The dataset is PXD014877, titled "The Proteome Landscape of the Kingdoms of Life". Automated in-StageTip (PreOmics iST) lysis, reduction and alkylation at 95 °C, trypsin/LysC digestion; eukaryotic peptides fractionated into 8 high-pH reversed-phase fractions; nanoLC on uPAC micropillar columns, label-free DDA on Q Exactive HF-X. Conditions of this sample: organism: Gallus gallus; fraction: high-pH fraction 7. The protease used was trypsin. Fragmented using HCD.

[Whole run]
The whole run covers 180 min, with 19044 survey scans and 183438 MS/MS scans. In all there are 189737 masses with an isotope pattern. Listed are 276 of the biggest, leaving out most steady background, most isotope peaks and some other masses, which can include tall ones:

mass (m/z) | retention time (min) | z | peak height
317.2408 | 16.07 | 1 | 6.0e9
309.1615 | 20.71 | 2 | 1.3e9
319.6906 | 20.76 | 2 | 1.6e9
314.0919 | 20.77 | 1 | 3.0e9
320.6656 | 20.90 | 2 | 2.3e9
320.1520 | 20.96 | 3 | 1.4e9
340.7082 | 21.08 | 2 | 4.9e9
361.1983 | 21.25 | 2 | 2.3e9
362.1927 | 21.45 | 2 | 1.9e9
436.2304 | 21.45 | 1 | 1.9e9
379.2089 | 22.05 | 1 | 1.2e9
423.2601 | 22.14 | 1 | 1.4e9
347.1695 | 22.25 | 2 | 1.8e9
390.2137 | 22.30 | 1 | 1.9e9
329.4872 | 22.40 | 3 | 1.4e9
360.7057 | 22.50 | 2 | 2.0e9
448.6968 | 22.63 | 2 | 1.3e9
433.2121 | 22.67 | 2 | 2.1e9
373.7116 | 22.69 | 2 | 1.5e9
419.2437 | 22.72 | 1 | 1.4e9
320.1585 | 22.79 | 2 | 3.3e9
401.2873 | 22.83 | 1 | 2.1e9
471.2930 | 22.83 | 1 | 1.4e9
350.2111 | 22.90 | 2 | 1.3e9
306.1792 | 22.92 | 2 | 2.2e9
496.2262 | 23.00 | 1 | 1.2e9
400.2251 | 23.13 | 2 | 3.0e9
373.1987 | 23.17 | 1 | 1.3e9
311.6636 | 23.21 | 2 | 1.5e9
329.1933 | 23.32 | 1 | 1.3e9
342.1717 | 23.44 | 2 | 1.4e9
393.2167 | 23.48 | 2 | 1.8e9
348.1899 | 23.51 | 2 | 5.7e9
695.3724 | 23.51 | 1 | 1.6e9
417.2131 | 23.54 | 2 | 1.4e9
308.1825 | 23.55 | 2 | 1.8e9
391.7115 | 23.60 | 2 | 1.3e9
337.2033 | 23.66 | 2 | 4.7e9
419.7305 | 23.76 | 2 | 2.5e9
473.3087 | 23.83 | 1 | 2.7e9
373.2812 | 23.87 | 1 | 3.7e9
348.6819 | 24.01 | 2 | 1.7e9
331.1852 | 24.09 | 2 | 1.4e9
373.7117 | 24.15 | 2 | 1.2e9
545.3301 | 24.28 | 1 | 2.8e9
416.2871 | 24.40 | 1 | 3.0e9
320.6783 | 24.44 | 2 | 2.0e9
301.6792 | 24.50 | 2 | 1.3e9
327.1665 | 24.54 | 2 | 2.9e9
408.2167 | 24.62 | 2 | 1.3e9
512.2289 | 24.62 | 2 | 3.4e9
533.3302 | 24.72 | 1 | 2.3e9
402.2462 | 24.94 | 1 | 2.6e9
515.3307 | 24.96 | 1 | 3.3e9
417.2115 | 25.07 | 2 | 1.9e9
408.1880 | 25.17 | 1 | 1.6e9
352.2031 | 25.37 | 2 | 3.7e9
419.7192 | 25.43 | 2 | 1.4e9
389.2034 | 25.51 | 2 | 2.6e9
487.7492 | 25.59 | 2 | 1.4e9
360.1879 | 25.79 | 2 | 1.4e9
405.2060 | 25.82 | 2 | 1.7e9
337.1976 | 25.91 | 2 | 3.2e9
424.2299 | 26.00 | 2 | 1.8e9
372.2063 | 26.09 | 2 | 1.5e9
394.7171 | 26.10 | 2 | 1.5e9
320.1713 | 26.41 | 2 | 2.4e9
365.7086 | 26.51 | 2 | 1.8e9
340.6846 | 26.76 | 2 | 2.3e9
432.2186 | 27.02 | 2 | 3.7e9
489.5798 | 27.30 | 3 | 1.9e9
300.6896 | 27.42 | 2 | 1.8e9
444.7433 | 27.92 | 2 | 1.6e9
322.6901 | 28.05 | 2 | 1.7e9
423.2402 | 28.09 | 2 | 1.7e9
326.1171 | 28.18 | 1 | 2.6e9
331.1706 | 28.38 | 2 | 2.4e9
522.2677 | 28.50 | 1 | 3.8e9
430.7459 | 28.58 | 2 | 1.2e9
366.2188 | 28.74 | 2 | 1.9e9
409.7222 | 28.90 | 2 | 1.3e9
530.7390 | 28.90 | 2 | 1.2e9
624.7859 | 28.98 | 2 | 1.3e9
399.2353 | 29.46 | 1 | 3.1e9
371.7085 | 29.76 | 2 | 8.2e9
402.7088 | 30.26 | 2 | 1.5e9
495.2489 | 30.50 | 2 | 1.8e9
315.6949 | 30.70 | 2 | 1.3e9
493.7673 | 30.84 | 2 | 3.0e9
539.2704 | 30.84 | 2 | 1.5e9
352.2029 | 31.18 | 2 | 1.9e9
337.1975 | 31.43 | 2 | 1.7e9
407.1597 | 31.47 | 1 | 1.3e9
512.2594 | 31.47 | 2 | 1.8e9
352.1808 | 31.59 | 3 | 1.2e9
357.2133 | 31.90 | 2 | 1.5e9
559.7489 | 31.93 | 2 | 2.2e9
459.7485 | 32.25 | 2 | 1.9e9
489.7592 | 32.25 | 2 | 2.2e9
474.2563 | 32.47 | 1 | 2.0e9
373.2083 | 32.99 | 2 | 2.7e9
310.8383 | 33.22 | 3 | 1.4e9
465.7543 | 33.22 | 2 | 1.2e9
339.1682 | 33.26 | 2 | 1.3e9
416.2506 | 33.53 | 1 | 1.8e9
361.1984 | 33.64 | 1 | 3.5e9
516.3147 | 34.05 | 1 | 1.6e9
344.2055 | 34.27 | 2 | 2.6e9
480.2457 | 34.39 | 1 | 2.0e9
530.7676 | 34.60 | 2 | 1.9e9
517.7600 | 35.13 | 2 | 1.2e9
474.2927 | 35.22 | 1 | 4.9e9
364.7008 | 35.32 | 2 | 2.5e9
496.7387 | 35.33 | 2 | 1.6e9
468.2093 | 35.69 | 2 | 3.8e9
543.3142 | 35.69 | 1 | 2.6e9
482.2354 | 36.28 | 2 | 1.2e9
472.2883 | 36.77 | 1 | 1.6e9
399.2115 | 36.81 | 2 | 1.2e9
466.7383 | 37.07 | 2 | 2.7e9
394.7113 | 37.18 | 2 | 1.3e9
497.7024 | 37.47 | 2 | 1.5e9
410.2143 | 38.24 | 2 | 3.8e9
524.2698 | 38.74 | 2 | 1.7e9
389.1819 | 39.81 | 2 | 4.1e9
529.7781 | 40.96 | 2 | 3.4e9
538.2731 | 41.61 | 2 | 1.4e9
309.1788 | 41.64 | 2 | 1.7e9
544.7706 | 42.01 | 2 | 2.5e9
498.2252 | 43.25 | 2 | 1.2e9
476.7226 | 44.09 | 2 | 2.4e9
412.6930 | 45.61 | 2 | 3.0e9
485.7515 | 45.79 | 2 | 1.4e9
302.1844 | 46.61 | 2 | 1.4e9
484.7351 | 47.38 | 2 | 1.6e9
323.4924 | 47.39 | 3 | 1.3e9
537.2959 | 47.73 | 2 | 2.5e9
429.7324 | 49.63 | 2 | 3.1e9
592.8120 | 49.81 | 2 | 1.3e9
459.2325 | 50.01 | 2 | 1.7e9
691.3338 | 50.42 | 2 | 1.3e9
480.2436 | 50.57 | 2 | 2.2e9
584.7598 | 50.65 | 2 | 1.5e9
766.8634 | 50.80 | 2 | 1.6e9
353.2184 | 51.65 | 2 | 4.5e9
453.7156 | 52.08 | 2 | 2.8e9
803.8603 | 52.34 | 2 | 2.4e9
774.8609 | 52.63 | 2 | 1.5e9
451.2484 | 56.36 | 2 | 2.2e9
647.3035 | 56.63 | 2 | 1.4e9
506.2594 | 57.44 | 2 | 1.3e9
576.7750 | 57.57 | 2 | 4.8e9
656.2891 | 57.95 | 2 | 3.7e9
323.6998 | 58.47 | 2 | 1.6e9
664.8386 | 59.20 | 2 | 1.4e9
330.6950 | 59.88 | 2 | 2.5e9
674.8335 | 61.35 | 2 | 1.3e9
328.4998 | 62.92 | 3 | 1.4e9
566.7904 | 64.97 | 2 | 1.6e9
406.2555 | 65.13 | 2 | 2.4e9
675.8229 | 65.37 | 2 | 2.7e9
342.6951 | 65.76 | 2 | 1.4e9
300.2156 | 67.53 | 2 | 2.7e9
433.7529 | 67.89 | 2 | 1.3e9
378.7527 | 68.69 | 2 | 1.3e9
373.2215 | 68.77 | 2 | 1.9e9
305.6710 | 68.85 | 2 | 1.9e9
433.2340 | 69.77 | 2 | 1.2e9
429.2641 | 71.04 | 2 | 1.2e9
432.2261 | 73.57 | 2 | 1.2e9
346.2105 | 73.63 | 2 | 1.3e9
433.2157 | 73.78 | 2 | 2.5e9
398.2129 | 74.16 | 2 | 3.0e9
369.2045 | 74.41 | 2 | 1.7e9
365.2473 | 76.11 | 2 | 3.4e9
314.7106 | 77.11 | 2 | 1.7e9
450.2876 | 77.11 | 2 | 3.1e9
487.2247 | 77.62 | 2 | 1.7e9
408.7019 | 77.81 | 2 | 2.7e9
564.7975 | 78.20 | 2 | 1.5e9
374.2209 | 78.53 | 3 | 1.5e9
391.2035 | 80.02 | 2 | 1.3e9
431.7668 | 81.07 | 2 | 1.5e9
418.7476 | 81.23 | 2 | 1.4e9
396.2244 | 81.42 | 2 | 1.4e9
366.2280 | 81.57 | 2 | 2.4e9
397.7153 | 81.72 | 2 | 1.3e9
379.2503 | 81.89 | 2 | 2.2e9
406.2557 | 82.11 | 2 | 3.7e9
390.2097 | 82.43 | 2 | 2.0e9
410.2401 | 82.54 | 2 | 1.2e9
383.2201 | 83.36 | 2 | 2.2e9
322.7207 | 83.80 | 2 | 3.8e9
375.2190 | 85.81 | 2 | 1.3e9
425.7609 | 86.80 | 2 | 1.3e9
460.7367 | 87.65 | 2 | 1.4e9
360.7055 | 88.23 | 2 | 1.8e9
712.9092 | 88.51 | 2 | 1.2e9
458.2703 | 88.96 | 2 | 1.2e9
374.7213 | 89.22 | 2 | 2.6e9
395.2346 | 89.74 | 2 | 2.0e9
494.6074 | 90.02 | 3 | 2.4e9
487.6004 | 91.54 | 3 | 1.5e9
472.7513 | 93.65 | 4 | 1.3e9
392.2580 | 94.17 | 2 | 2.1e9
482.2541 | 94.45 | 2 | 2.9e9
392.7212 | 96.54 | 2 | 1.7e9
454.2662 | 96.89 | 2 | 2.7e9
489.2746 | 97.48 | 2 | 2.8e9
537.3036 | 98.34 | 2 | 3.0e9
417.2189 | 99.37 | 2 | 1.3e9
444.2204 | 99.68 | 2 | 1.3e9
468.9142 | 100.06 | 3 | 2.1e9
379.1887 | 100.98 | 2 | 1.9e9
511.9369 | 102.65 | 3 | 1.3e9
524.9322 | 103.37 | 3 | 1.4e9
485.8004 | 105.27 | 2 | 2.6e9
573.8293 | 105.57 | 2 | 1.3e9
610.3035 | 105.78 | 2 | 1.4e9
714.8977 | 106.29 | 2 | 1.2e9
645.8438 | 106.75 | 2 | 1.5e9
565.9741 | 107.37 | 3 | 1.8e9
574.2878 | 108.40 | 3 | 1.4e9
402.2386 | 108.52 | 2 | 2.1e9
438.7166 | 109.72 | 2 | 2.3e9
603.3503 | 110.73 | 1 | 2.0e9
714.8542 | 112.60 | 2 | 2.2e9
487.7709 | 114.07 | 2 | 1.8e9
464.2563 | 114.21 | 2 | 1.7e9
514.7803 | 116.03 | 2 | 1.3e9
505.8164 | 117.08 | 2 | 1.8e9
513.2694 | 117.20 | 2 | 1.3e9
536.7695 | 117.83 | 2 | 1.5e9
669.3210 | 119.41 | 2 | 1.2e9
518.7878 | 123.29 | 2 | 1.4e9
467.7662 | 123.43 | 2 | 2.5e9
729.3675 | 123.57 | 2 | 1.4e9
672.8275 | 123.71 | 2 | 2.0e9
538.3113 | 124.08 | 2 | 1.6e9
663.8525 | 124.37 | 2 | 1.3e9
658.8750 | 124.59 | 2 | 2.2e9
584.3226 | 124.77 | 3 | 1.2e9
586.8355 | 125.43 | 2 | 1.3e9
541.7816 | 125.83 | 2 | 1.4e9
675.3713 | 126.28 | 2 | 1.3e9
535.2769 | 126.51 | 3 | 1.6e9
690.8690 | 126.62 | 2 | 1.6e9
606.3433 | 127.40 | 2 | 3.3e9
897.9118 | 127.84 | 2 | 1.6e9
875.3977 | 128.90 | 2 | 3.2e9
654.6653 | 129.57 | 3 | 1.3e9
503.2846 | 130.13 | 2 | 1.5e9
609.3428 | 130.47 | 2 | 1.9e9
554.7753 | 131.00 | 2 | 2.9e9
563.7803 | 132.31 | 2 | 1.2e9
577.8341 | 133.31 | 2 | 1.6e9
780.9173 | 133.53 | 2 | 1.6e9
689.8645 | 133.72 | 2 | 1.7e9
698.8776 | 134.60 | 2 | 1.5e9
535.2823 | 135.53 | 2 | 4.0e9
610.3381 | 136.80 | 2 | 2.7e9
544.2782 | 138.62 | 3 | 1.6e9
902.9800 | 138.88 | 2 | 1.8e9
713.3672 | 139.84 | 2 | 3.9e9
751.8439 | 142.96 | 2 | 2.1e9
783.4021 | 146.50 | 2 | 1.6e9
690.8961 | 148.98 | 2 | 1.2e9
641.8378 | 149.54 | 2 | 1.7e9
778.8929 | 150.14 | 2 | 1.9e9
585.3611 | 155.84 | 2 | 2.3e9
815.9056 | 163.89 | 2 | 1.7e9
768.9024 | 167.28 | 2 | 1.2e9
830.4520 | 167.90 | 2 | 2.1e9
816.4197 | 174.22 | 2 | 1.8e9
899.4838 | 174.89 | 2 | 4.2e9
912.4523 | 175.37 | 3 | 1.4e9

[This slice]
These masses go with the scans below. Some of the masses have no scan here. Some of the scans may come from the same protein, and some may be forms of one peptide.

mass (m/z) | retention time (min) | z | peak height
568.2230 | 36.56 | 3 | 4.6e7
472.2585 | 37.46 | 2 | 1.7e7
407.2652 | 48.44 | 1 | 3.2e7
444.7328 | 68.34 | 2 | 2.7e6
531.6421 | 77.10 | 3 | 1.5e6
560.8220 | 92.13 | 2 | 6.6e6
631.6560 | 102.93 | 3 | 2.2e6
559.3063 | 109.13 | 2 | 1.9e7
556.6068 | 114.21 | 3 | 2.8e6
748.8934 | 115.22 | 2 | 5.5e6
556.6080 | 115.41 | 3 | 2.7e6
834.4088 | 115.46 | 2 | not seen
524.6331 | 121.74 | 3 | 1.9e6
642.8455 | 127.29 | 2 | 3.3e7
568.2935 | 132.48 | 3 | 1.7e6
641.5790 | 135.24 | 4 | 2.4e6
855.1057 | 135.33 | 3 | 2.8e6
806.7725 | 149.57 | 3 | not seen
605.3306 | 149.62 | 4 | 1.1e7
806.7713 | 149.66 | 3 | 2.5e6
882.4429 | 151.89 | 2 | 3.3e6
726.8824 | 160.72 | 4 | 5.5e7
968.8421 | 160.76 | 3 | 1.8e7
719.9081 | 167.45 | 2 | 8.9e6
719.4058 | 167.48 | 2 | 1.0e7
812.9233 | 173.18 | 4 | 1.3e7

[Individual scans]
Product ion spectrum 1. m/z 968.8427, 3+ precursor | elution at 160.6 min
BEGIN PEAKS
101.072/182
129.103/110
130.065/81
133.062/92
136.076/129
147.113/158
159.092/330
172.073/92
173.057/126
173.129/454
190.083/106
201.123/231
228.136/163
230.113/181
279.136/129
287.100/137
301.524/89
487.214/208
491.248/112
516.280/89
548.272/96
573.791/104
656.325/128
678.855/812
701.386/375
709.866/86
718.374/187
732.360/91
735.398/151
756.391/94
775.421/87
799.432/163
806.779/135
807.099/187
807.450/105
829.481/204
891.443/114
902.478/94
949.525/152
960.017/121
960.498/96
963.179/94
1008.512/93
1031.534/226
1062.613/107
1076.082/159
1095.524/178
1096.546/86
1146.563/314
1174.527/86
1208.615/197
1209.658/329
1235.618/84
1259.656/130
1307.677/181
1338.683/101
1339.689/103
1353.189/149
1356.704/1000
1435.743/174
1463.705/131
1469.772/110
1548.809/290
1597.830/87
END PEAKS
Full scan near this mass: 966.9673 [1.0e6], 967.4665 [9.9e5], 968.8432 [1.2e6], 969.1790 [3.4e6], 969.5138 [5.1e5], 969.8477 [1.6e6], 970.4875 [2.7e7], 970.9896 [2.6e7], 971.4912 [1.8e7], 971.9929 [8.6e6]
Explained peaks:
147.11  y1
491.25  y4
701.39  y6
829.48  y7
1031.53  y9
516.28  y9++
1146.56  y10
573.79  y10++
1259.66  y11
1356.70  y12
678.86  y12++
1469.77  y13
735.40  y13++
1597.83  y14
799.43  y14++
1076.08  y19++
1209.66  y22++
201.12  b2
487.21  b5
891.44  b9
1095.52  b11
548.27  b11++
1208.62  b12
1307.68  b13
1435.74  b14
718.37  b14++
1548.81  b15
129.10  y1-H2O
1338.68  y12-H2O
1339.69  y12-NH3
709.87  b14-NH3++
173.13  a2
963.18  precursor-NH3+++
172.07  internal-NG
173.06  internal-GD
228.14  internal-LN
287.10  internal-NGD
656.33  internal-PLDSDK
101.07  immonium Q
Sequence: SLNGDPAVHGFIVQLPLDSDKPINTEK
Confidence: near certain, 99%
Protein: C-1-tetrahydrofolate synthase, cytoplasmic (MTHFD1, A0A8V0Z3G2)

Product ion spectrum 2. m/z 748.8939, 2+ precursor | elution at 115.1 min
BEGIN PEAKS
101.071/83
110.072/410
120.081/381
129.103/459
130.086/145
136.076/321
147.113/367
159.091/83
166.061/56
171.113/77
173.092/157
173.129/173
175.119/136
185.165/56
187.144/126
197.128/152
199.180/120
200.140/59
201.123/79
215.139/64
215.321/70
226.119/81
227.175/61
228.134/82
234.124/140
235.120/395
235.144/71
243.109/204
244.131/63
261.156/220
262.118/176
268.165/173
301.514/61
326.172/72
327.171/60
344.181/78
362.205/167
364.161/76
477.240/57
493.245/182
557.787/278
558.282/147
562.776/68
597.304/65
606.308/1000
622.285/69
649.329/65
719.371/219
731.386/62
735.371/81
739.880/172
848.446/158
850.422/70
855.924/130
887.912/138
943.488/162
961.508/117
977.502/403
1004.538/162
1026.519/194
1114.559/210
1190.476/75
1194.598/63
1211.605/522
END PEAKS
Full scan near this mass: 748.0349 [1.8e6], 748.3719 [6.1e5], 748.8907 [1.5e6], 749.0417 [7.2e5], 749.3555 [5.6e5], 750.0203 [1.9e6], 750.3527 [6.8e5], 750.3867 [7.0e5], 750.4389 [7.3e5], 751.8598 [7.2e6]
Explained peaks: none made
Sequence: none found

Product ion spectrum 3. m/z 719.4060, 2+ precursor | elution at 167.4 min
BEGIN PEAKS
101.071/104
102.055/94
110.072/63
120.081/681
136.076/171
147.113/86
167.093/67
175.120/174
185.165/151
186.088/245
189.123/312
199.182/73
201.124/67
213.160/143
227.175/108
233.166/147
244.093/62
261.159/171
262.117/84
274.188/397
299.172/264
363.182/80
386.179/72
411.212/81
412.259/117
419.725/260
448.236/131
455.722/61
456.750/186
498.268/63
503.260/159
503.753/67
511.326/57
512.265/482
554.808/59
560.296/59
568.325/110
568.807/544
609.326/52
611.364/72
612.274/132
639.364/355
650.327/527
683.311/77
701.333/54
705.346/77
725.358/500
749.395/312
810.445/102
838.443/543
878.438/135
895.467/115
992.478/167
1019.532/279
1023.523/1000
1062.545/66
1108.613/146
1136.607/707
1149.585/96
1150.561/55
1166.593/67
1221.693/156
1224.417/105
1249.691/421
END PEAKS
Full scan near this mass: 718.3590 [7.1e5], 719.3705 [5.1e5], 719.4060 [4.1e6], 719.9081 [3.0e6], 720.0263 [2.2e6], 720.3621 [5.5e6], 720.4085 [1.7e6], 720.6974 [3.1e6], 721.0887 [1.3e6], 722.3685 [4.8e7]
Explained peaks:
189.12  y2
386.18  b3
612.27  b5
725.36  b6
363.18  b6++
838.44  b7
419.73  b7++
895.47  b8
448.24  b8++
1023.52  b9
512.27  b9++
1136.61  b10
568.81  b10++
1249.69  b11
411.21  b7-NH3++
878.44  b8-NH3
503.26  b9-H2O++
503.75  b9-NH3++
560.30  b10-NH3++
810.45  a7
1108.61  a10
1221.69  a11
185.17  internal-LV-CO
186.09  internal-GQ
199.18  internal-LI-CO
213.16  internal-LV
227.18  internal-LI
299.17  internal-IGQ
412.26  internal-LIGQ
101.07  immonium Q
102.06  immonium E
Sequence: DRNPELIGQLLVA
Confidence: near certain, 99%
Protein: D-ribitol-5-phosphate cytidylyltransferase (ISPD, A0A8V0XCK8)

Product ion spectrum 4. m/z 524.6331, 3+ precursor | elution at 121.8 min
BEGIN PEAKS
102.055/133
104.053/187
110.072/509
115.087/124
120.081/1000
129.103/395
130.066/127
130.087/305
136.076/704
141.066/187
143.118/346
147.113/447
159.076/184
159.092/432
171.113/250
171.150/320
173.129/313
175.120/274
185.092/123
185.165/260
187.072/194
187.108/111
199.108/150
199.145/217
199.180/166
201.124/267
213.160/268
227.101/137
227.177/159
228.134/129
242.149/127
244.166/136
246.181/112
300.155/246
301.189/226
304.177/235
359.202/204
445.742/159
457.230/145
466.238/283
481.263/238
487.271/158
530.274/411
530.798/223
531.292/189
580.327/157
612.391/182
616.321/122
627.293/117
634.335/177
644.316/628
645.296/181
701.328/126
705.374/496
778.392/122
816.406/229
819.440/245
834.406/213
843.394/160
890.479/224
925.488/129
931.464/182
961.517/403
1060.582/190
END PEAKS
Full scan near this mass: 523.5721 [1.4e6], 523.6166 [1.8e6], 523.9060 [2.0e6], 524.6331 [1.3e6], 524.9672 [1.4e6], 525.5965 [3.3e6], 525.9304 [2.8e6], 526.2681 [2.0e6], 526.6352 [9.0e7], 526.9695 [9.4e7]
Explained peaks:
147.11  y1
246.18  y2
819.44  y7
890.48  y8
445.74  y8++
961.52  y9
481.26  y9++
1060.58  y10
530.80  y10++
580.33  y11++
187.07  b2
300.16  b3
129.10  y1-H2O
130.09  y1-NH3
159.08  a2
242.15  internal-VAA
104.05  immonium M
Sequence: ADILVVAAGKAE[+57.0215]MVK
Confidence: long shot, 30%
Other candidates: ADILVVAAGK[+57.0215]AEMVK (long shot, 30%); ADILVVAAGKAEM[+57.0215]VK (long shot, 10%)
The site of the modification is ambiguous.
Protein: C-1-tetrahydrofolate synthase, cytoplasmic (MTHFD1, A0A8V0Z3G2), if the peptide is right

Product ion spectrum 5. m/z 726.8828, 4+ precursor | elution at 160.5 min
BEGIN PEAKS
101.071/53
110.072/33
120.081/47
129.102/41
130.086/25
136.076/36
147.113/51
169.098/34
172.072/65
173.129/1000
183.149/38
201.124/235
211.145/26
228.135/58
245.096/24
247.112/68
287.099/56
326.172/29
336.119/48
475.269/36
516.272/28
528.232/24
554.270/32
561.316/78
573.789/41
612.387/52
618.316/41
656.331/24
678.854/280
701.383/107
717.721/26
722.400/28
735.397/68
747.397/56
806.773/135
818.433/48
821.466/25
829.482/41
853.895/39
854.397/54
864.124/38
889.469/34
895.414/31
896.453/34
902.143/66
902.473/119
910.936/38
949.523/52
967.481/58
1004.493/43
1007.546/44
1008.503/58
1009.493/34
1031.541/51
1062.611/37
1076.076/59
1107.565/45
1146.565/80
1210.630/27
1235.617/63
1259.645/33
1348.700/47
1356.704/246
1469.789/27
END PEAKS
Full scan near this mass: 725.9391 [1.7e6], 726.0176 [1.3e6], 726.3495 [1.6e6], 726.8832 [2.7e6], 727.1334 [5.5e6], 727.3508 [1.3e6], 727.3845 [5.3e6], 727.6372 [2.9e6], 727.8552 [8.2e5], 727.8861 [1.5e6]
Same neutral mass as scan 1, in a different charge state and at about the same time. Shared peaks include that scan's y10, y10++, y11, y12, y12++, y13, y13++ and y19++.
Explained peaks:
147.11  y1
701.38  y6
829.48  y7
1031.54  y9
516.27  y9++
1146.57  y10
573.79  y10++
1259.65  y11
1356.70  y12
678.85  y12++
1469.79  y13
735.40  y13++
1007.55  y18++
1076.08  y19++
717.72  y19+++
806.77  y22+++
864.12  y24+++
902.14  y25+++
201.12  b2
129.10  y1-H2O
130.09  y1-NH3
173.13  a2
169.10  internal-PA
172.07  internal-NG
183.15  internal-LP-CO
211.15  internal-LP
228.14  internal-LN
287.10  internal-NGD
326.17  internal-PLD
528.23  internal-PLDSD
656.33  internal-PLDSDK
101.07  immonium Q
110.07  immonium H
120.08  immonium F
902.47  y25+++ 13C
Sequence: SLNGDPAVHGFIVQLPLDSDKPINTEK
Confidence: near certain, 99%
Protein: C-1-tetrahydrofolate synthase, cytoplasmic (MTHFD1, A0A8V0Z3G2)

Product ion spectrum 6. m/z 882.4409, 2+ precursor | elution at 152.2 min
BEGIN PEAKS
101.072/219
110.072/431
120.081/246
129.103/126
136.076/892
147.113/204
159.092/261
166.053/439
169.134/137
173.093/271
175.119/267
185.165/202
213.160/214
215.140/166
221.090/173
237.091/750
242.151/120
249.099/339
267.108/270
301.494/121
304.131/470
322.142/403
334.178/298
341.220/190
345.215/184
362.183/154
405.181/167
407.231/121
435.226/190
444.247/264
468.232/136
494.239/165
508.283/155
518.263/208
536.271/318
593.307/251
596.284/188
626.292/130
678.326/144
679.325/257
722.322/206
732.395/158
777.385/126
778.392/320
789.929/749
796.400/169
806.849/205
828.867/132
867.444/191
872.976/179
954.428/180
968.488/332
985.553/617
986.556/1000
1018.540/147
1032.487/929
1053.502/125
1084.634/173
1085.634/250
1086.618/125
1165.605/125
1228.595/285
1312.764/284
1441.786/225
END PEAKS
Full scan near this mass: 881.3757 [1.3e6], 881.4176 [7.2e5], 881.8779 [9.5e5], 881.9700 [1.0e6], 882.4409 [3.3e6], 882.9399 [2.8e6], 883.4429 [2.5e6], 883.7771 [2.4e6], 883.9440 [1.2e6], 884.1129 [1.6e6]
Explained peaks:
166.05  y1
237.09  y2
722.32  y7
1032.49  y11
1228.60  y13
322.14  b3
435.23  b4
536.27  b5
732.40  b7
173.09  y2-CH4SO
968.49  y11-CH4SO
304.13  b3-H2O
518.26  b5-H2O
407.23  a4
136.08  immonium Y
Sequence: ASYITPVPGGVGPMTVAM[+15.9949]
Confidence: very likely, 90%
Protein: C-1-tetrahydrofolate synthase, cytoplasmic (MTHFD1, A0A8V0Z3G2)

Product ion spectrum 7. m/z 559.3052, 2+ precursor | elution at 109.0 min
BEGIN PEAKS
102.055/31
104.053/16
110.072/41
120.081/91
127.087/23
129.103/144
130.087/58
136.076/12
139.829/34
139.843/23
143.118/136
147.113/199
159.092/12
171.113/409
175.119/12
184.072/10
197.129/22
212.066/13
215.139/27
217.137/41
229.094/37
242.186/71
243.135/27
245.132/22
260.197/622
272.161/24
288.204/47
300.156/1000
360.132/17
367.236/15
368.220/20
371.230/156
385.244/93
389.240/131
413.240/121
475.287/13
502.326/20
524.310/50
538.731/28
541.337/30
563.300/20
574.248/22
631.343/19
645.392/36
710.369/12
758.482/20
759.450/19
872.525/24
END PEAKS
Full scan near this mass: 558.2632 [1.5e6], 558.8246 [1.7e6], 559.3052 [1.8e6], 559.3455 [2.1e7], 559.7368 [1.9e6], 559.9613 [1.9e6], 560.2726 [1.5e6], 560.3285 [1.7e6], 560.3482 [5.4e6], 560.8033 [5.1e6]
Explained peaks:
147.11  y1
260.20  y2
475.29  y5
645.39  y7
758.48  y8
229.09  b2
360.13  b3
129.10  y1-H2O
130.09  y1-NH3
242.19  y2-H2O
371.23  y8-NH3++
212.07  b2-NH3
272.16  internal-ASI
104.05  immonium M
Sequence: NNMLGLGASIK
Confidence: likely, 75%
Protein: PIN2 (TERF1) interacting telomerase inhibitor 1 (PINX1, A0A8V0YA09), if the peptide is right

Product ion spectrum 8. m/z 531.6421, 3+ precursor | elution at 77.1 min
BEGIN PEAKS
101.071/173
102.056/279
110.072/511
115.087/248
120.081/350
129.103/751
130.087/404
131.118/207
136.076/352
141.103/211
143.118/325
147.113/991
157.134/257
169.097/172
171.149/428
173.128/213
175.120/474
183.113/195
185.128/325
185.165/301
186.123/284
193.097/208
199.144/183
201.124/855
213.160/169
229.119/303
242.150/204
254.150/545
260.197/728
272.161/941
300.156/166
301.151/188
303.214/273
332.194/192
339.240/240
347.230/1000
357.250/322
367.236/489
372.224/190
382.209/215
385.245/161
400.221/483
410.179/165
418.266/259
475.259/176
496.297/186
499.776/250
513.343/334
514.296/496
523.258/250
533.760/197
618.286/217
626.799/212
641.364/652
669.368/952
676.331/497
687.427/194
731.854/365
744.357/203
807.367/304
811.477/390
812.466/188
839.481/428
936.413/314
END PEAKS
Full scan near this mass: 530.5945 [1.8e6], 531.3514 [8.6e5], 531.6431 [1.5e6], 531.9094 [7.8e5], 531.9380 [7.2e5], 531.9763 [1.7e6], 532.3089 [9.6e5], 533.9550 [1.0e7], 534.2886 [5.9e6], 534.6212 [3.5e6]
Explained peaks:
147.11  y1
260.20  y2
669.37  y6
839.48  y8
641.36  b6
811.48  b8
129.10  y1-H2O
130.09  y1-NH3
141.10  b2-H2O++
254.15  internal-ISA-H2O
272.16  internal-ISA
300.16  internal-EIG
410.18  internal-SANH
102.06  immonium E
110.07  immonium H
Sequence: LK[+57.0215]AAAEIGISANHIK
Confidence: long shot, 30%
Protein: C-1-tetrahydrofolate synthase, cytoplasmic (MTHFD1, A0A8V0Z3G2), if the peptide is right

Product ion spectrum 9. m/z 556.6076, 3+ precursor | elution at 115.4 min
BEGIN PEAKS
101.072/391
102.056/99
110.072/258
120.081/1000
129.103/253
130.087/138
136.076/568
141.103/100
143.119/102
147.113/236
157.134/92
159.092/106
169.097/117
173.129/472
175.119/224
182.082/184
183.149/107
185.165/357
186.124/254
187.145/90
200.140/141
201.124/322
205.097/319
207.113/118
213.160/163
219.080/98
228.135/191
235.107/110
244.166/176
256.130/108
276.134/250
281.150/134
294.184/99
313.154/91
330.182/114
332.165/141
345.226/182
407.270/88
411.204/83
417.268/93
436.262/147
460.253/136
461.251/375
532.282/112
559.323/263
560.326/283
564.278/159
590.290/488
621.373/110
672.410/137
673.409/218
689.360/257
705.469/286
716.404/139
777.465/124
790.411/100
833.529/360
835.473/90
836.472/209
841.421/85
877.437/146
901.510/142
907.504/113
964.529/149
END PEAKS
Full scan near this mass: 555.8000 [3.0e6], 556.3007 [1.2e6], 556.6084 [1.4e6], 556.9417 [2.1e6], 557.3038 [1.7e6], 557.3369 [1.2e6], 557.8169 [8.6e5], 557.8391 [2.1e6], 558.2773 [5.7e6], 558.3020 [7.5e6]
Explained peaks:
175.12  y1
461.25  y4
590.29  y5
689.36  y6
790.41  y7
877.44  y8
201.12  b2
532.28  b5
173.13  a2
244.17  a3
332.17  internal-AM[+15.9949]L
101.07  immonium Q
102.06  immonium E
Sequence: TVAM[+15.9949]LMQSTVESAQR
Confidence: likely, 80%
Other candidates: TVAMLM[+15.9949]QSTVESAQR (long shot, 15%)
The site of the modification is ambiguous.
Protein: C-1-tetrahydrofolate synthase, cytoplasmic (MTHFD1, A0A8V0Z3G2)

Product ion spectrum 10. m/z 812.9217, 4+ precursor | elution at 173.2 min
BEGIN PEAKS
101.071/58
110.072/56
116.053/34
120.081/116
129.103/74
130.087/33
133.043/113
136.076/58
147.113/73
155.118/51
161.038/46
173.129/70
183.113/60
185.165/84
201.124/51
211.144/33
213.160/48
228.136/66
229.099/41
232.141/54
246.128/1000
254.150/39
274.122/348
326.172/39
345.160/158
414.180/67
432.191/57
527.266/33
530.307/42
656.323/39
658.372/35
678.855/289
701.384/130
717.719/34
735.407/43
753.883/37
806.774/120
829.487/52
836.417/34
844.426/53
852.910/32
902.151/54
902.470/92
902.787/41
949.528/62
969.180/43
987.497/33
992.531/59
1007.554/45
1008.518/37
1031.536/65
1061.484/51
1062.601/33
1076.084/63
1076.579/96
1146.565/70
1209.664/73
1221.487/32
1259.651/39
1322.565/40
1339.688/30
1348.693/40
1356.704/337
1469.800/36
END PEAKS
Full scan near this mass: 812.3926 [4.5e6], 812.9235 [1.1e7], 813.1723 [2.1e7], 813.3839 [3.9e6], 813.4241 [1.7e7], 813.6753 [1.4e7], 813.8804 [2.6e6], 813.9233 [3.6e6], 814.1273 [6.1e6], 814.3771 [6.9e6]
Against scan 1, the neutral mass is about 344.15 Da heavier. Recurring here: scan 1's y10, y11, y12, y12++, y13, y13++, y19++ and y22++.
Explained peaks:
147.11  y1
246.13  y4++
701.38  y6
829.49  y7
1031.54  y9
1146.57  y10
1259.65  y11
1356.70  y12
678.86  y12++
1469.80  y13
735.41  y13++
1007.55  y18++
1076.08  y19++
717.72  y19+++
1209.66  y22++
806.77  y22+++
902.15  y25+++
992.53  y28+++
274.12  b2
345.16  b3
432.19  b4
129.10  y1-H2O
130.09  y1-NH3
1339.69  y12-NH3
414.18  b4-H2O
527.27  b5-H2O
133.04  a1
173.13  internal-SL-CO
183.11  internal-SL-H2O
201.12  internal-SL
211.14  internal-LP
228.14  internal-LN
326.17  internal-PLD
656.32  internal-PLDSDK
101.07  immonium Q
110.07  immonium H
120.08  immonium F
1076.58  y19++ 13C
Sequence: C[+57.0215]IASLNGDPAVHGFIVQLPLDSDKPINTEK
Confidence: near certain, 99%
Protein: C-1-tetrahydrofolate synthase, cytoplasmic (MTHFD1, A0A8V0Z3G2)
Likely co-fragmented peptide: IVSGNDHLVMLTVDGDLFTC[+57.0215]GC[+57.0215]GEQGQLGR/4 at m/z 812.89, with b2 213.16, y2 232.14, y5 530.31, y8 844.43, y10 1061.48, y12 1322.57

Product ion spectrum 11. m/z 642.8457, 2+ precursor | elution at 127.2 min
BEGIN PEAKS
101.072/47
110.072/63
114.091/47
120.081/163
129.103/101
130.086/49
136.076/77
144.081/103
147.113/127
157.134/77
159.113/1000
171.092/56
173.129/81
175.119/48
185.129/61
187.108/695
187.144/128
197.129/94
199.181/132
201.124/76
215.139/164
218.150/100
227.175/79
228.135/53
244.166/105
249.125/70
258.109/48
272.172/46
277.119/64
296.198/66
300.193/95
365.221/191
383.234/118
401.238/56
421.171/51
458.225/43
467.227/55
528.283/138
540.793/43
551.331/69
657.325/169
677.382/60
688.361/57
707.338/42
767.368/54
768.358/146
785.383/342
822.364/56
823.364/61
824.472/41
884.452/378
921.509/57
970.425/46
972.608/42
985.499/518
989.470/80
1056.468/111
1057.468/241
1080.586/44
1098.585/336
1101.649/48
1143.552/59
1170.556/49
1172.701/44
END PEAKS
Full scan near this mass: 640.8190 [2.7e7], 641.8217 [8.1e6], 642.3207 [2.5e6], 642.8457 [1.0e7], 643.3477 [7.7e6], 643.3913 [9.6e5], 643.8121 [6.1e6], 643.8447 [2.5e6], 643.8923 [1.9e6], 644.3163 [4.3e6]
Explained peaks:
147.11  y1
218.15  y2
365.22  y3
528.28  y4
657.33  y5
785.38  y6
884.45  y7
985.50  y8
1098.59  y9
187.11  b2
300.19  b3
401.24  b4
129.10  y1-H2O
130.09  y1-NH3
201.12  y2-NH3
767.37  y6-H2O
768.36  y6-NH3
540.79  y9-H2O++
383.23  b4-H2O
159.11  a2
187.14  internal-LT-CO
197.13  internal-LT-H2O
215.14  internal-LT
228.14  internal-VQ
258.11  internal-QE
421.17  internal-QEY
458.23  internal-TVQE
101.07  immonium Q
120.08  immonium F
136.08  immonium Y
Sequence: SVLTVQEYFAK
Confidence: near certain, 99%
Protein: PIN2 (TERF1) interacting telomerase inhibitor 1 (PINX1, A0A8V0YA09)

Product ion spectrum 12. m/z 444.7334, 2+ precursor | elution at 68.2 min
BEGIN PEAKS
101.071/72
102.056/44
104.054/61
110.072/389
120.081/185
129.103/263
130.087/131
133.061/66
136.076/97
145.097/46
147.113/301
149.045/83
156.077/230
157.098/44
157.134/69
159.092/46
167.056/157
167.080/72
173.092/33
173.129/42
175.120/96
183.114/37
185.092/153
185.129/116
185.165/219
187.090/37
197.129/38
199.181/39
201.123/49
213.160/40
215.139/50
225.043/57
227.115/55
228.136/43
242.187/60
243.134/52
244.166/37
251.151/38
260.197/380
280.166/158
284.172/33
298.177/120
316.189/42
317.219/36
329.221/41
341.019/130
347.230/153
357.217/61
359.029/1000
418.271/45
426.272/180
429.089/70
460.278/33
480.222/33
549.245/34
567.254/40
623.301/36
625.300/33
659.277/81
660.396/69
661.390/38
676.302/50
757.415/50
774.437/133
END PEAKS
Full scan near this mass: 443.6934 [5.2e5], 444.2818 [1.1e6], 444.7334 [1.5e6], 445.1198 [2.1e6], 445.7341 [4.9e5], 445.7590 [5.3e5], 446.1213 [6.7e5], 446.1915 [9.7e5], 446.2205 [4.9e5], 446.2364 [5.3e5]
Explained peaks: none made
Sequence: none found

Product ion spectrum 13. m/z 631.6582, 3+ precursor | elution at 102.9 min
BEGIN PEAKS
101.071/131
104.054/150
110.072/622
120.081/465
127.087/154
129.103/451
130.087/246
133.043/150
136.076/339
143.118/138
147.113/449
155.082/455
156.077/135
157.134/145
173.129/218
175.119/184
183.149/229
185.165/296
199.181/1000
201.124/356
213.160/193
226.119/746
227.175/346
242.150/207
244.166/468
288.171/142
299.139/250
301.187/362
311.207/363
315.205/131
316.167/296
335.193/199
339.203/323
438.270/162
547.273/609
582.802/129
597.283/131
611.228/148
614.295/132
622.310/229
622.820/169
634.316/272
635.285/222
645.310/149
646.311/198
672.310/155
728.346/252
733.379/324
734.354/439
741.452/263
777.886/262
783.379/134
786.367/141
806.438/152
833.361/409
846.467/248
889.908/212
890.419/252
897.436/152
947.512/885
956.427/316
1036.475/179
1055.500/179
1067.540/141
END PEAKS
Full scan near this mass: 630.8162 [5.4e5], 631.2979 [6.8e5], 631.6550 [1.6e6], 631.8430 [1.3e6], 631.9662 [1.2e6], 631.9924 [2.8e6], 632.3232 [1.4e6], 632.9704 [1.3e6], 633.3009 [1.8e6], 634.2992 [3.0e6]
Explained peaks:
147.11  y1
335.19  y3
547.27  y5
897.44  y8
1067.54  y10
614.30  y11++
728.35  y13++
777.89  y14++
155.08  b2
226.12  b3
339.20  b4
438.27  b5
129.10  y1-H2O
130.09  y1-NH3
127.09  a2
311.21  a4
242.15  internal-GAI
110.07  immonium H
133.04  immonium C(cam)
Sequence: PGAIVIDC[+57.0215]GINHVPDSTK
Confidence: near certain, 99%
Protein: C-1-tetrahydrofolate synthase, cytoplasmic (MTHFD1, A0A8V0Z3G2)

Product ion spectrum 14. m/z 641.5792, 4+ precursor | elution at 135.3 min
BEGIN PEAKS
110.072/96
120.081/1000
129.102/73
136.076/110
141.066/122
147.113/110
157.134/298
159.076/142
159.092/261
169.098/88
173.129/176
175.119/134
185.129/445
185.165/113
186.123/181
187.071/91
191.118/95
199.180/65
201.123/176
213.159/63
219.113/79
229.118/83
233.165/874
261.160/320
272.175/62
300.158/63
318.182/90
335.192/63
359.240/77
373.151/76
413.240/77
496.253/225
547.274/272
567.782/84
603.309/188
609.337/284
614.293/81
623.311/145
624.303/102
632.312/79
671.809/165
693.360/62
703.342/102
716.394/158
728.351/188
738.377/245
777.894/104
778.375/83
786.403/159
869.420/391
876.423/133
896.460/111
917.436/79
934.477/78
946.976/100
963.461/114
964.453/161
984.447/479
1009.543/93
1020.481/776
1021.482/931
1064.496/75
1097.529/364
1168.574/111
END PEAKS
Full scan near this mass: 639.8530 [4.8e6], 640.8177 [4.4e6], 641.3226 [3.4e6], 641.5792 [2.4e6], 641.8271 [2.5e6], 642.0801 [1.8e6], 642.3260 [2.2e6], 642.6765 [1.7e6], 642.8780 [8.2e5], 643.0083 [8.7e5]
Relative to scan 13, this peptide measures about 670.33 Da heavier. The peaks in common include that scan's y1, y3, y5, y11++, y13++ and y14++. Moved by the same mass: scan 13's b3 to 896.46 (b8 here), b4 to 1009.54 (b9 here).
Explained peaks:
147.11  y1
335.19  y3
547.27  y5
614.29  y11++
671.81  y12++
728.35  y13++
777.89  y14++
946.98  y18++
693.36  y19+++
187.07  b2
373.15  b3
896.46  b8
1009.54  b9
129.10  y1-H2O
159.09  y3-H2O++
159.08  a2
110.07  immonium H
Sequence: GEWIK[+57.0215]PGAIVIDC[+57.0215]GINHVPDSTK
Confidence: very likely, 85%
Protein: C-1-tetrahydrofolate synthase, cytoplasmic (MTHFD1, A0A8V0Z3G2)

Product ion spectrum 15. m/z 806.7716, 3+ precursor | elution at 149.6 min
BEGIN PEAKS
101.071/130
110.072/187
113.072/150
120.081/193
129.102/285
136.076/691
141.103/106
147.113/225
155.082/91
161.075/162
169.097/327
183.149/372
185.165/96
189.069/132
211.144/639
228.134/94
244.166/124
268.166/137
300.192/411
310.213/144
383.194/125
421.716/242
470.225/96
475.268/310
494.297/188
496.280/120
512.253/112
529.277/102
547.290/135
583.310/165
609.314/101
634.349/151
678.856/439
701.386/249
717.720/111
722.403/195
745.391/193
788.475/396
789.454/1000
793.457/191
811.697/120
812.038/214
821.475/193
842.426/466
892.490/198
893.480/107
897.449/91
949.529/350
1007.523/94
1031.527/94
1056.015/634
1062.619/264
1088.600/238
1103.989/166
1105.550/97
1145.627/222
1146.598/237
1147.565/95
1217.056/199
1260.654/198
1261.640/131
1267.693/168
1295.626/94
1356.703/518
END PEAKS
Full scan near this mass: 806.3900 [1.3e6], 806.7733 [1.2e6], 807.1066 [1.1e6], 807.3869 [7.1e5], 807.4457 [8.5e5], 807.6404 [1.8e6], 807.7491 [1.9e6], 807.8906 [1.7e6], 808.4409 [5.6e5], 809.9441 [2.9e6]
Against scan 5, this peptide measures about 486.21 Da lighter. Shared peaks include that scan's y1, y6, y9, y12, y12++ and y19+++.
Explained peaks:
147.11  y1
701.39  y6
1031.53  y9
1356.70  y12
678.86  y12++
717.72  y19+++
169.10  b2
268.17  b3
609.31  b6
722.40  b7
821.48  b8
949.53  b9
475.27  b9++
1062.62  b10
129.10  y1-H2O
141.10  a2
101.07  immonium Q
110.07  immonium H
120.08  immonium F
Sequence: PAVHGFIVQLPLDSDKPINTEK
Confidence: very likely, 90%
Protein: C-1-tetrahydrofolate synthase, cytoplasmic (MTHFD1, A0A8V0Z3G2)

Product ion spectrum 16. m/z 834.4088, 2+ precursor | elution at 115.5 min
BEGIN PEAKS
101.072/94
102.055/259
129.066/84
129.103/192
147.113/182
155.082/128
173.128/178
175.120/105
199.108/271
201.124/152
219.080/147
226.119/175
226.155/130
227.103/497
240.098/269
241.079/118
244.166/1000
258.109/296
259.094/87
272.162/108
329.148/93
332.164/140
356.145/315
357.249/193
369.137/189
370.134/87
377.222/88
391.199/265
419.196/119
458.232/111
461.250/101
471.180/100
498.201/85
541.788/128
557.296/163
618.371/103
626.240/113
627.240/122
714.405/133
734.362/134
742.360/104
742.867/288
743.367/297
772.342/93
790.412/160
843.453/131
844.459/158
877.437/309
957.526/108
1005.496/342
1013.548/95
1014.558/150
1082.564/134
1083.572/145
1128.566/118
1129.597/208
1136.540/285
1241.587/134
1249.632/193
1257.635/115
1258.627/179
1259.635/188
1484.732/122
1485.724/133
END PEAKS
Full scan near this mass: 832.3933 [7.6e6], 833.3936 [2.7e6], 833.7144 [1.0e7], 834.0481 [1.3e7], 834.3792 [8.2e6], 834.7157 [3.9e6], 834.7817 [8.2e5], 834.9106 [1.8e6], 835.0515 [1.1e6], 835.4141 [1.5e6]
Explained peaks:
175.12  y1
461.25  y4
790.41  y7
877.44  y8
1005.50  y9
1136.54  y10
1249.63  y11
734.36  y13++
201.12  b2
272.16  b3
419.20  b4
173.13  a2
244.17  a3
332.16  internal-AM[+15.9949]L
101.07  immonium Q
102.06  immonium E
Sequence: TVAM[+15.9949]LMQSTVESAQR
Confidence: near certain, 99%
Protein: C-1-tetrahydrofolate synthase, cytoplasmic (MTHFD1, A0A8V0Z3G2)

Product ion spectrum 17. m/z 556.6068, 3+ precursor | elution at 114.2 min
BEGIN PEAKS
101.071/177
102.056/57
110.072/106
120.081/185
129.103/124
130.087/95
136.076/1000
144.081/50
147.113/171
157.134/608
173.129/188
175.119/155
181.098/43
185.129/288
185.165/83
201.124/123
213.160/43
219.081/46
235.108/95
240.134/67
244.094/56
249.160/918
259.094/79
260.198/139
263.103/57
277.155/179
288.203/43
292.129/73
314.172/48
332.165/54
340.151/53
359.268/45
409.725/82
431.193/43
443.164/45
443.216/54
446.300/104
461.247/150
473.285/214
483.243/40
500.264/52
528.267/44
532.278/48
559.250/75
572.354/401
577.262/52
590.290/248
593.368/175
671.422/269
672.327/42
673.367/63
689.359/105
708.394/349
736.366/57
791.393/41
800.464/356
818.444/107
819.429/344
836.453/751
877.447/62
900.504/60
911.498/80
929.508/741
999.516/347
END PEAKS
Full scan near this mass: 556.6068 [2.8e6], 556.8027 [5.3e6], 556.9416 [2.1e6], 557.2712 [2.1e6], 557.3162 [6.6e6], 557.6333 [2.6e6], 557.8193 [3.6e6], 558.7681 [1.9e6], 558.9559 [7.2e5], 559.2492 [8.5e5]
The same neutral mass as scan 16, in a different charge state. Shared peaks include that scan's b2, y1 and y4.
Explained peaks:
175.12  y1
461.25  y4
590.29  y5
689.36  y6
201.12  b2
532.28  b5
672.33  y6-NH3
173.13  a2
101.07  immonium Q
102.06  immonium E
Sequence: TVAM[+15.9949]LMQSTVESAQR
Confidence: likely, 65%
Other candidates: TVAMLM[+15.9949]QSTVESAQR (long shot, 25%)
The site of the modification is ambiguous.
Protein: C-1-tetrahydrofolate synthase, cytoplasmic (MTHFD1, A0A8V0Z3G2)

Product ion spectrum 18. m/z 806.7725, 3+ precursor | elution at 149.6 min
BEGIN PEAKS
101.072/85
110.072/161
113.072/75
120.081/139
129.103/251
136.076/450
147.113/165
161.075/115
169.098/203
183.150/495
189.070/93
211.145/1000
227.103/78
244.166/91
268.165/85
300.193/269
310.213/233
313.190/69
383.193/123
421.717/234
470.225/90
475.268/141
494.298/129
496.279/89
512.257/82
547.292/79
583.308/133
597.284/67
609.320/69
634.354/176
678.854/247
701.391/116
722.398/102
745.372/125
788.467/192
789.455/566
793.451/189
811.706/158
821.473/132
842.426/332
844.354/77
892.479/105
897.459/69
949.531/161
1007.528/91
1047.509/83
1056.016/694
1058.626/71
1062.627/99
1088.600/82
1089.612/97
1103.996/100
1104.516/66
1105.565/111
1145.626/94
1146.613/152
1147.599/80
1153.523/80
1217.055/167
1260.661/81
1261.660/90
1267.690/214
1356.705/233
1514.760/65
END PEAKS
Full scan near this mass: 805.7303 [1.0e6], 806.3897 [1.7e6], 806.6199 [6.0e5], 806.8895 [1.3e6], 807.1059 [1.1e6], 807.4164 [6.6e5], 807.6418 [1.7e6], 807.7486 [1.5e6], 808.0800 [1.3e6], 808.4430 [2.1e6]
Same precursor as scan 15 and at about the same time. The peaks in common include scan 15's b8, b9, b9++, b10, y1, y6, y12 and y12++.
Explained peaks:
147.11  y1
701.39  y6
1356.71  y12
678.85  y12++
1007.53  y18++
169.10  b2
268.17  b3
609.32  b6
722.40  b7
821.47  b8
949.53  b9
475.27  b9++
1062.63  b10
129.10  y1-H2O
101.07  immonium Q
110.07  immonium H
120.08  immonium F
Sequence: PAVHGFIVQLPLDSDKPINTEK
Confidence: very likely, 90%
Protein: C-1-tetrahydrofolate synthase, cytoplasmic (MTHFD1, A0A8V0Z3G2)

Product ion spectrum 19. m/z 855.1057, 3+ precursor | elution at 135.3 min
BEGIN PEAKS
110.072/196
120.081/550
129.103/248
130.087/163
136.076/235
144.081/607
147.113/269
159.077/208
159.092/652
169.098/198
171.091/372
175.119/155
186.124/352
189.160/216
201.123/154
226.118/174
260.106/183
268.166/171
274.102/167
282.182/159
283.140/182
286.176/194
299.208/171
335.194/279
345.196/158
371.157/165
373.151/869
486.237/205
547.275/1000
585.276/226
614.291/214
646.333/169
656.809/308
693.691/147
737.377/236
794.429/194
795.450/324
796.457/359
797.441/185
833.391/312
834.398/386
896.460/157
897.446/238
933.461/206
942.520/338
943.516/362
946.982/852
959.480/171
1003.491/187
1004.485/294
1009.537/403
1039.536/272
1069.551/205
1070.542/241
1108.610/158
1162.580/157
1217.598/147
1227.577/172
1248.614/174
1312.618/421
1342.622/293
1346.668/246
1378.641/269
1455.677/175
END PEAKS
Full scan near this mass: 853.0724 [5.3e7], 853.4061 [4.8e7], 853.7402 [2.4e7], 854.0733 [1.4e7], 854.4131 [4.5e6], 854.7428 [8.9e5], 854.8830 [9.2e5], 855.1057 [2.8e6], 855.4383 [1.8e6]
The same neutral mass as scan 14, at another charge and at about the same time. Recurring here: that scan's b3, b8, b9, y1, y3, y5, y11++ and y18++.
Explained peaks:
147.11  y1
335.19  y3
547.28  y5
646.33  y6
897.45  y8
1227.58  y11
614.29  y11++
1342.62  y12
1455.68  y13
946.98  y18++
1039.54  y19++
373.15  b3
486.24  b4
896.46  b8
1009.54  b9
1108.61  b10
959.48  b17++
129.10  y1-H2O
130.09  y1-NH3
159.09  y3-H2O++
159.08  a2
226.12  internal-PGA
110.07  immonium H
Sequence: GEWIK[+57.0215]PGAIVIDC[+57.0215]GINHVPDSTK
Confidence: very likely, 90%
Protein: C-1-tetrahydrofolate synthase, cytoplasmic (MTHFD1, A0A8V0Z3G2)

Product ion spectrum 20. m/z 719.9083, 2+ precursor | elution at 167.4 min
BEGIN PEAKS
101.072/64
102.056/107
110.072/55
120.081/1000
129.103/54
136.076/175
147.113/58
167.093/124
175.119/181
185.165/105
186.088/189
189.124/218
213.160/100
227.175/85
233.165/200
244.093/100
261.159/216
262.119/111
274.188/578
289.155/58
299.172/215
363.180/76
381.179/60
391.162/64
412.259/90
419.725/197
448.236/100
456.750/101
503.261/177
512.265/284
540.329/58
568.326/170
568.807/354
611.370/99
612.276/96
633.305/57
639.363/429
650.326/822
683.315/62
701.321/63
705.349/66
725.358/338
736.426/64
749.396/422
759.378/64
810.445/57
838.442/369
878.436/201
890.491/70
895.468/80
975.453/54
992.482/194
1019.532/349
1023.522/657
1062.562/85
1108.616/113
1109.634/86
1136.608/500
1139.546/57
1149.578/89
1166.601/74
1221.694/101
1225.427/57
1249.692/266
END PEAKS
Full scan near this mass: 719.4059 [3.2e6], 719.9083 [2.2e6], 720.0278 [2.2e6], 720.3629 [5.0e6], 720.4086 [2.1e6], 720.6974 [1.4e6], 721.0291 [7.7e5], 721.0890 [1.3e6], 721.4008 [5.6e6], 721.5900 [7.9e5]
Explained peaks:
189.12  y2
612.28  b5
725.36  b6
363.18  b6++
838.44  b7
419.73  b7++
895.47  b8
448.24  b8++
1023.52  b9
512.27  b9++
1136.61  b10
568.81  b10++
1249.69  b11
878.44  b8-NH3
503.26  b9-H2O++
810.45  a7
1108.62  a10
1221.69  a11
299.17  internal-IGQ
412.26  internal-LIGQ
101.07  immonium Q
102.06  immonium E
Sequence: DRNPELIGQLLVA with an M+1 precursor
Confidence: near certain, 99%
Protein: D-ribitol-5-phosphate cytidylyltransferase (ISPD, A0A8V0XCK8)

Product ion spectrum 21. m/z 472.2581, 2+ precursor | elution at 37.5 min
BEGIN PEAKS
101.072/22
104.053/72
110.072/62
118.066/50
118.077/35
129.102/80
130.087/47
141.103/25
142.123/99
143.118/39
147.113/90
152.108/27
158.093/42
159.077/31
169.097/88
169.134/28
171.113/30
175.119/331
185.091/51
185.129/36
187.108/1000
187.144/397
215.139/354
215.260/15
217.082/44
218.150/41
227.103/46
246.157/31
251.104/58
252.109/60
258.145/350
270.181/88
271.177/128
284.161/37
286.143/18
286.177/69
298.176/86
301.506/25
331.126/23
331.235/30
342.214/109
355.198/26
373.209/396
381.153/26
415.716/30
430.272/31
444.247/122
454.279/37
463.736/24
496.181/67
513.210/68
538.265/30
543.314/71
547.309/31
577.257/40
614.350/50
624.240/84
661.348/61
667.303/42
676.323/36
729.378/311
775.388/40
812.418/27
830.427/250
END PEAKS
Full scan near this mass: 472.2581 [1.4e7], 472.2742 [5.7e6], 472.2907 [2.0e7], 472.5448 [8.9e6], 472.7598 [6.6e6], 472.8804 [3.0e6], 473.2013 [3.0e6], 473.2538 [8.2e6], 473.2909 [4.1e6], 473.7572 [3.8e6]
Explained peaks:
147.11  y1
373.21  y3
444.25  y4
543.31  y5
614.35  y6
729.38  y7
830.43  y8
415.72  y8++
215.14  b2
129.10  y1-H2O
130.09  y1-NH3
258.15  y2-H2O
355.20  y3-H2O
812.42  y8-H2O
187.14  a2
141.10  internal-AP-CO
143.12  internal-AV-CO
169.10  internal-AP
171.11  internal-AV
217.08  internal-TN[+0.9840]
227.10  internal-PE
Sequence: ITN[+0.9840]AVAPEK
Confidence: near certain, 99%
Protein: C-1-tetrahydrofolate synthase, cytoplasmic (MTHFD1, A0A8V0Z3G2)

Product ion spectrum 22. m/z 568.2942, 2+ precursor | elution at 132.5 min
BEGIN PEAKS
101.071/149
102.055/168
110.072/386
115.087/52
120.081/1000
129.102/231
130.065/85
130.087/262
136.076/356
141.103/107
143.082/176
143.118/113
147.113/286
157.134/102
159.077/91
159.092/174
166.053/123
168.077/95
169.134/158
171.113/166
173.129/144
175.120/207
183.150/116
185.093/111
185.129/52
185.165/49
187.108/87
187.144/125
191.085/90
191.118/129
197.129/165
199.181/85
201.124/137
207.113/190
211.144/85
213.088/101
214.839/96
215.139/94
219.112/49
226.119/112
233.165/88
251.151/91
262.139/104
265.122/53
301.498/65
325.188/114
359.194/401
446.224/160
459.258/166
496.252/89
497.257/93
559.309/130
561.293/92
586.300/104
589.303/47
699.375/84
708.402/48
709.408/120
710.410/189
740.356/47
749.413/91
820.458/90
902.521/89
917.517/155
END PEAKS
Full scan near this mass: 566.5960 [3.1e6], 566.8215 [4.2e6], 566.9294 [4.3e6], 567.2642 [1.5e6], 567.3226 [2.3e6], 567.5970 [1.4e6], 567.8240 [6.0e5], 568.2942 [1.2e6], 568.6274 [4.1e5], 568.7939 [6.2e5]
Explained peaks: none made
Sequence: unknown

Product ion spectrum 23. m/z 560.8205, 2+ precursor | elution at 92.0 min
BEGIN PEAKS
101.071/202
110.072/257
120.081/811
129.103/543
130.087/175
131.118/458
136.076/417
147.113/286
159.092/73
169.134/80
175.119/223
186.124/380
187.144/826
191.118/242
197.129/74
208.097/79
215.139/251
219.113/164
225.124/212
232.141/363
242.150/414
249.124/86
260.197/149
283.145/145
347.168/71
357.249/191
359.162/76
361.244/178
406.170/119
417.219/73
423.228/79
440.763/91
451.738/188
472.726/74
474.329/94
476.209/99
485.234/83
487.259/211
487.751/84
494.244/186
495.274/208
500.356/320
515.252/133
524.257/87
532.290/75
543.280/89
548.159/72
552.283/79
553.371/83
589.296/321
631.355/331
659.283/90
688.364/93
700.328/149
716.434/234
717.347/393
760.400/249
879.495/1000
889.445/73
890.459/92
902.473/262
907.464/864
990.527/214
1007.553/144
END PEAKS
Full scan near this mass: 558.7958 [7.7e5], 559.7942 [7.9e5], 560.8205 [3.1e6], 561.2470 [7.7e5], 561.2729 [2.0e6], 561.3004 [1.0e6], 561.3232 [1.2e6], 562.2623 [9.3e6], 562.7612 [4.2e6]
Explained peaks:
147.11  y1
260.20  y2
361.24  y3
474.33  y4
716.43  y6
879.50  y7
1007.55  y8
242.15  b2
760.40  b6
129.10  y1-H2O
130.09  y1-NH3
990.53  y8-NH3
495.27  y8-H2O++
225.12  b2-NH3
406.17  internal-QYN
101.07  immonium Q
136.08  immonium Y
Sequence: IQYNQLTLK
Confidence: near certain, 99%
Protein: C-1-tetrahydrofolate synthase, cytoplasmic (MTHFD1, A0A8V0Z3G2)

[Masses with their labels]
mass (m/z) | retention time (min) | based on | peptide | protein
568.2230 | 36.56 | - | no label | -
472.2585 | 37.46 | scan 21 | ITN[+0.9840]AVAPEK | MTHFD1
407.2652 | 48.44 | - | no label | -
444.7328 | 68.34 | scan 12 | no label | -
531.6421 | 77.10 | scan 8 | LK[+57.0215]AAAEIGISANHIK (only a guess) | MTHFD1, if the peptide is right
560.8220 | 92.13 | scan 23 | IQYNQLTLK | MTHFD1
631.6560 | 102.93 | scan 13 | PGAIVIDC[+57.0215]GINHVPDSTK | MTHFD1
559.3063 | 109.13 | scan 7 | NNMLGLGASIK (uncertain) | PINX1, if the peptide is right
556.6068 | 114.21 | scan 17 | TVAM[+15.9949]LMQSTVESAQR (site uncertain) | MTHFD1
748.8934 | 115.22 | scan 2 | no label | -
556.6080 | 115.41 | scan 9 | TVAM[+15.9949]LMQSTVESAQR (site uncertain) | MTHFD1
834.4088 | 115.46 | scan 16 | TVAM[+15.9949]LMQSTVESAQR | MTHFD1
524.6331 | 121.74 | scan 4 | ADILVVAAGKAE[+57.0215]MVK (only a guess) | MTHFD1, if the peptide is right
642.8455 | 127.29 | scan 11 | SVLTVQEYFAK | PINX1
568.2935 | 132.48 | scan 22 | no label | -
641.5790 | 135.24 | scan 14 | GEWIK[+57.0215]PGAIVIDC[+57.0215]GINHVPDSTK | MTHFD1
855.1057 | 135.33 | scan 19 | GEWIK[+57.0215]PGAIVIDC[+57.0215]GINHVPDSTK | MTHFD1
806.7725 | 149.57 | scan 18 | PAVHGFIVQLPLDSDKPINTEK | MTHFD1
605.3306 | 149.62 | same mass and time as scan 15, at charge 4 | PAVHGFIVQLPLDSDKPINTEK | MTHFD1
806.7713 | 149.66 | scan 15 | PAVHGFIVQLPLDSDKPINTEK | MTHFD1
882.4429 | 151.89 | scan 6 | ASYITPVPGGVGPMTVAM[+15.9949] | MTHFD1
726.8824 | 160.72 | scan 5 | SLNGDPAVHGFIVQLPLDSDKPINTEK | MTHFD1
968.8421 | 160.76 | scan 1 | SLNGDPAVHGFIVQLPLDSDKPINTEK | MTHFD1
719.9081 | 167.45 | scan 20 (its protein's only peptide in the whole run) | DRNPELIGQLLVA with an M+1 precursor | ISPD (rests on one peptide)
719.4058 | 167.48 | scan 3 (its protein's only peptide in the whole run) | DRNPELIGQLLVA | ISPD (rests on one peptide)
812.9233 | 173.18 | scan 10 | C[+57.0215]IASLNGDPAVHGFIVQLPLDSDKPINTEK | MTHFD1

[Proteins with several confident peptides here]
- Scans 1, 5, 6, 9, 10, 13, 14, 15, 16, 17, 18, 19, 21 and 23: 9 peptides of C-1-tetrahydrofolate synthase, cytoplasmic (MTHFD1, A0A8V0Z3G2). These scans cover residues 86-124, 226-248, 267-295 and 307-315 of its 937 residues. Scans 4 and 8 may belong here too.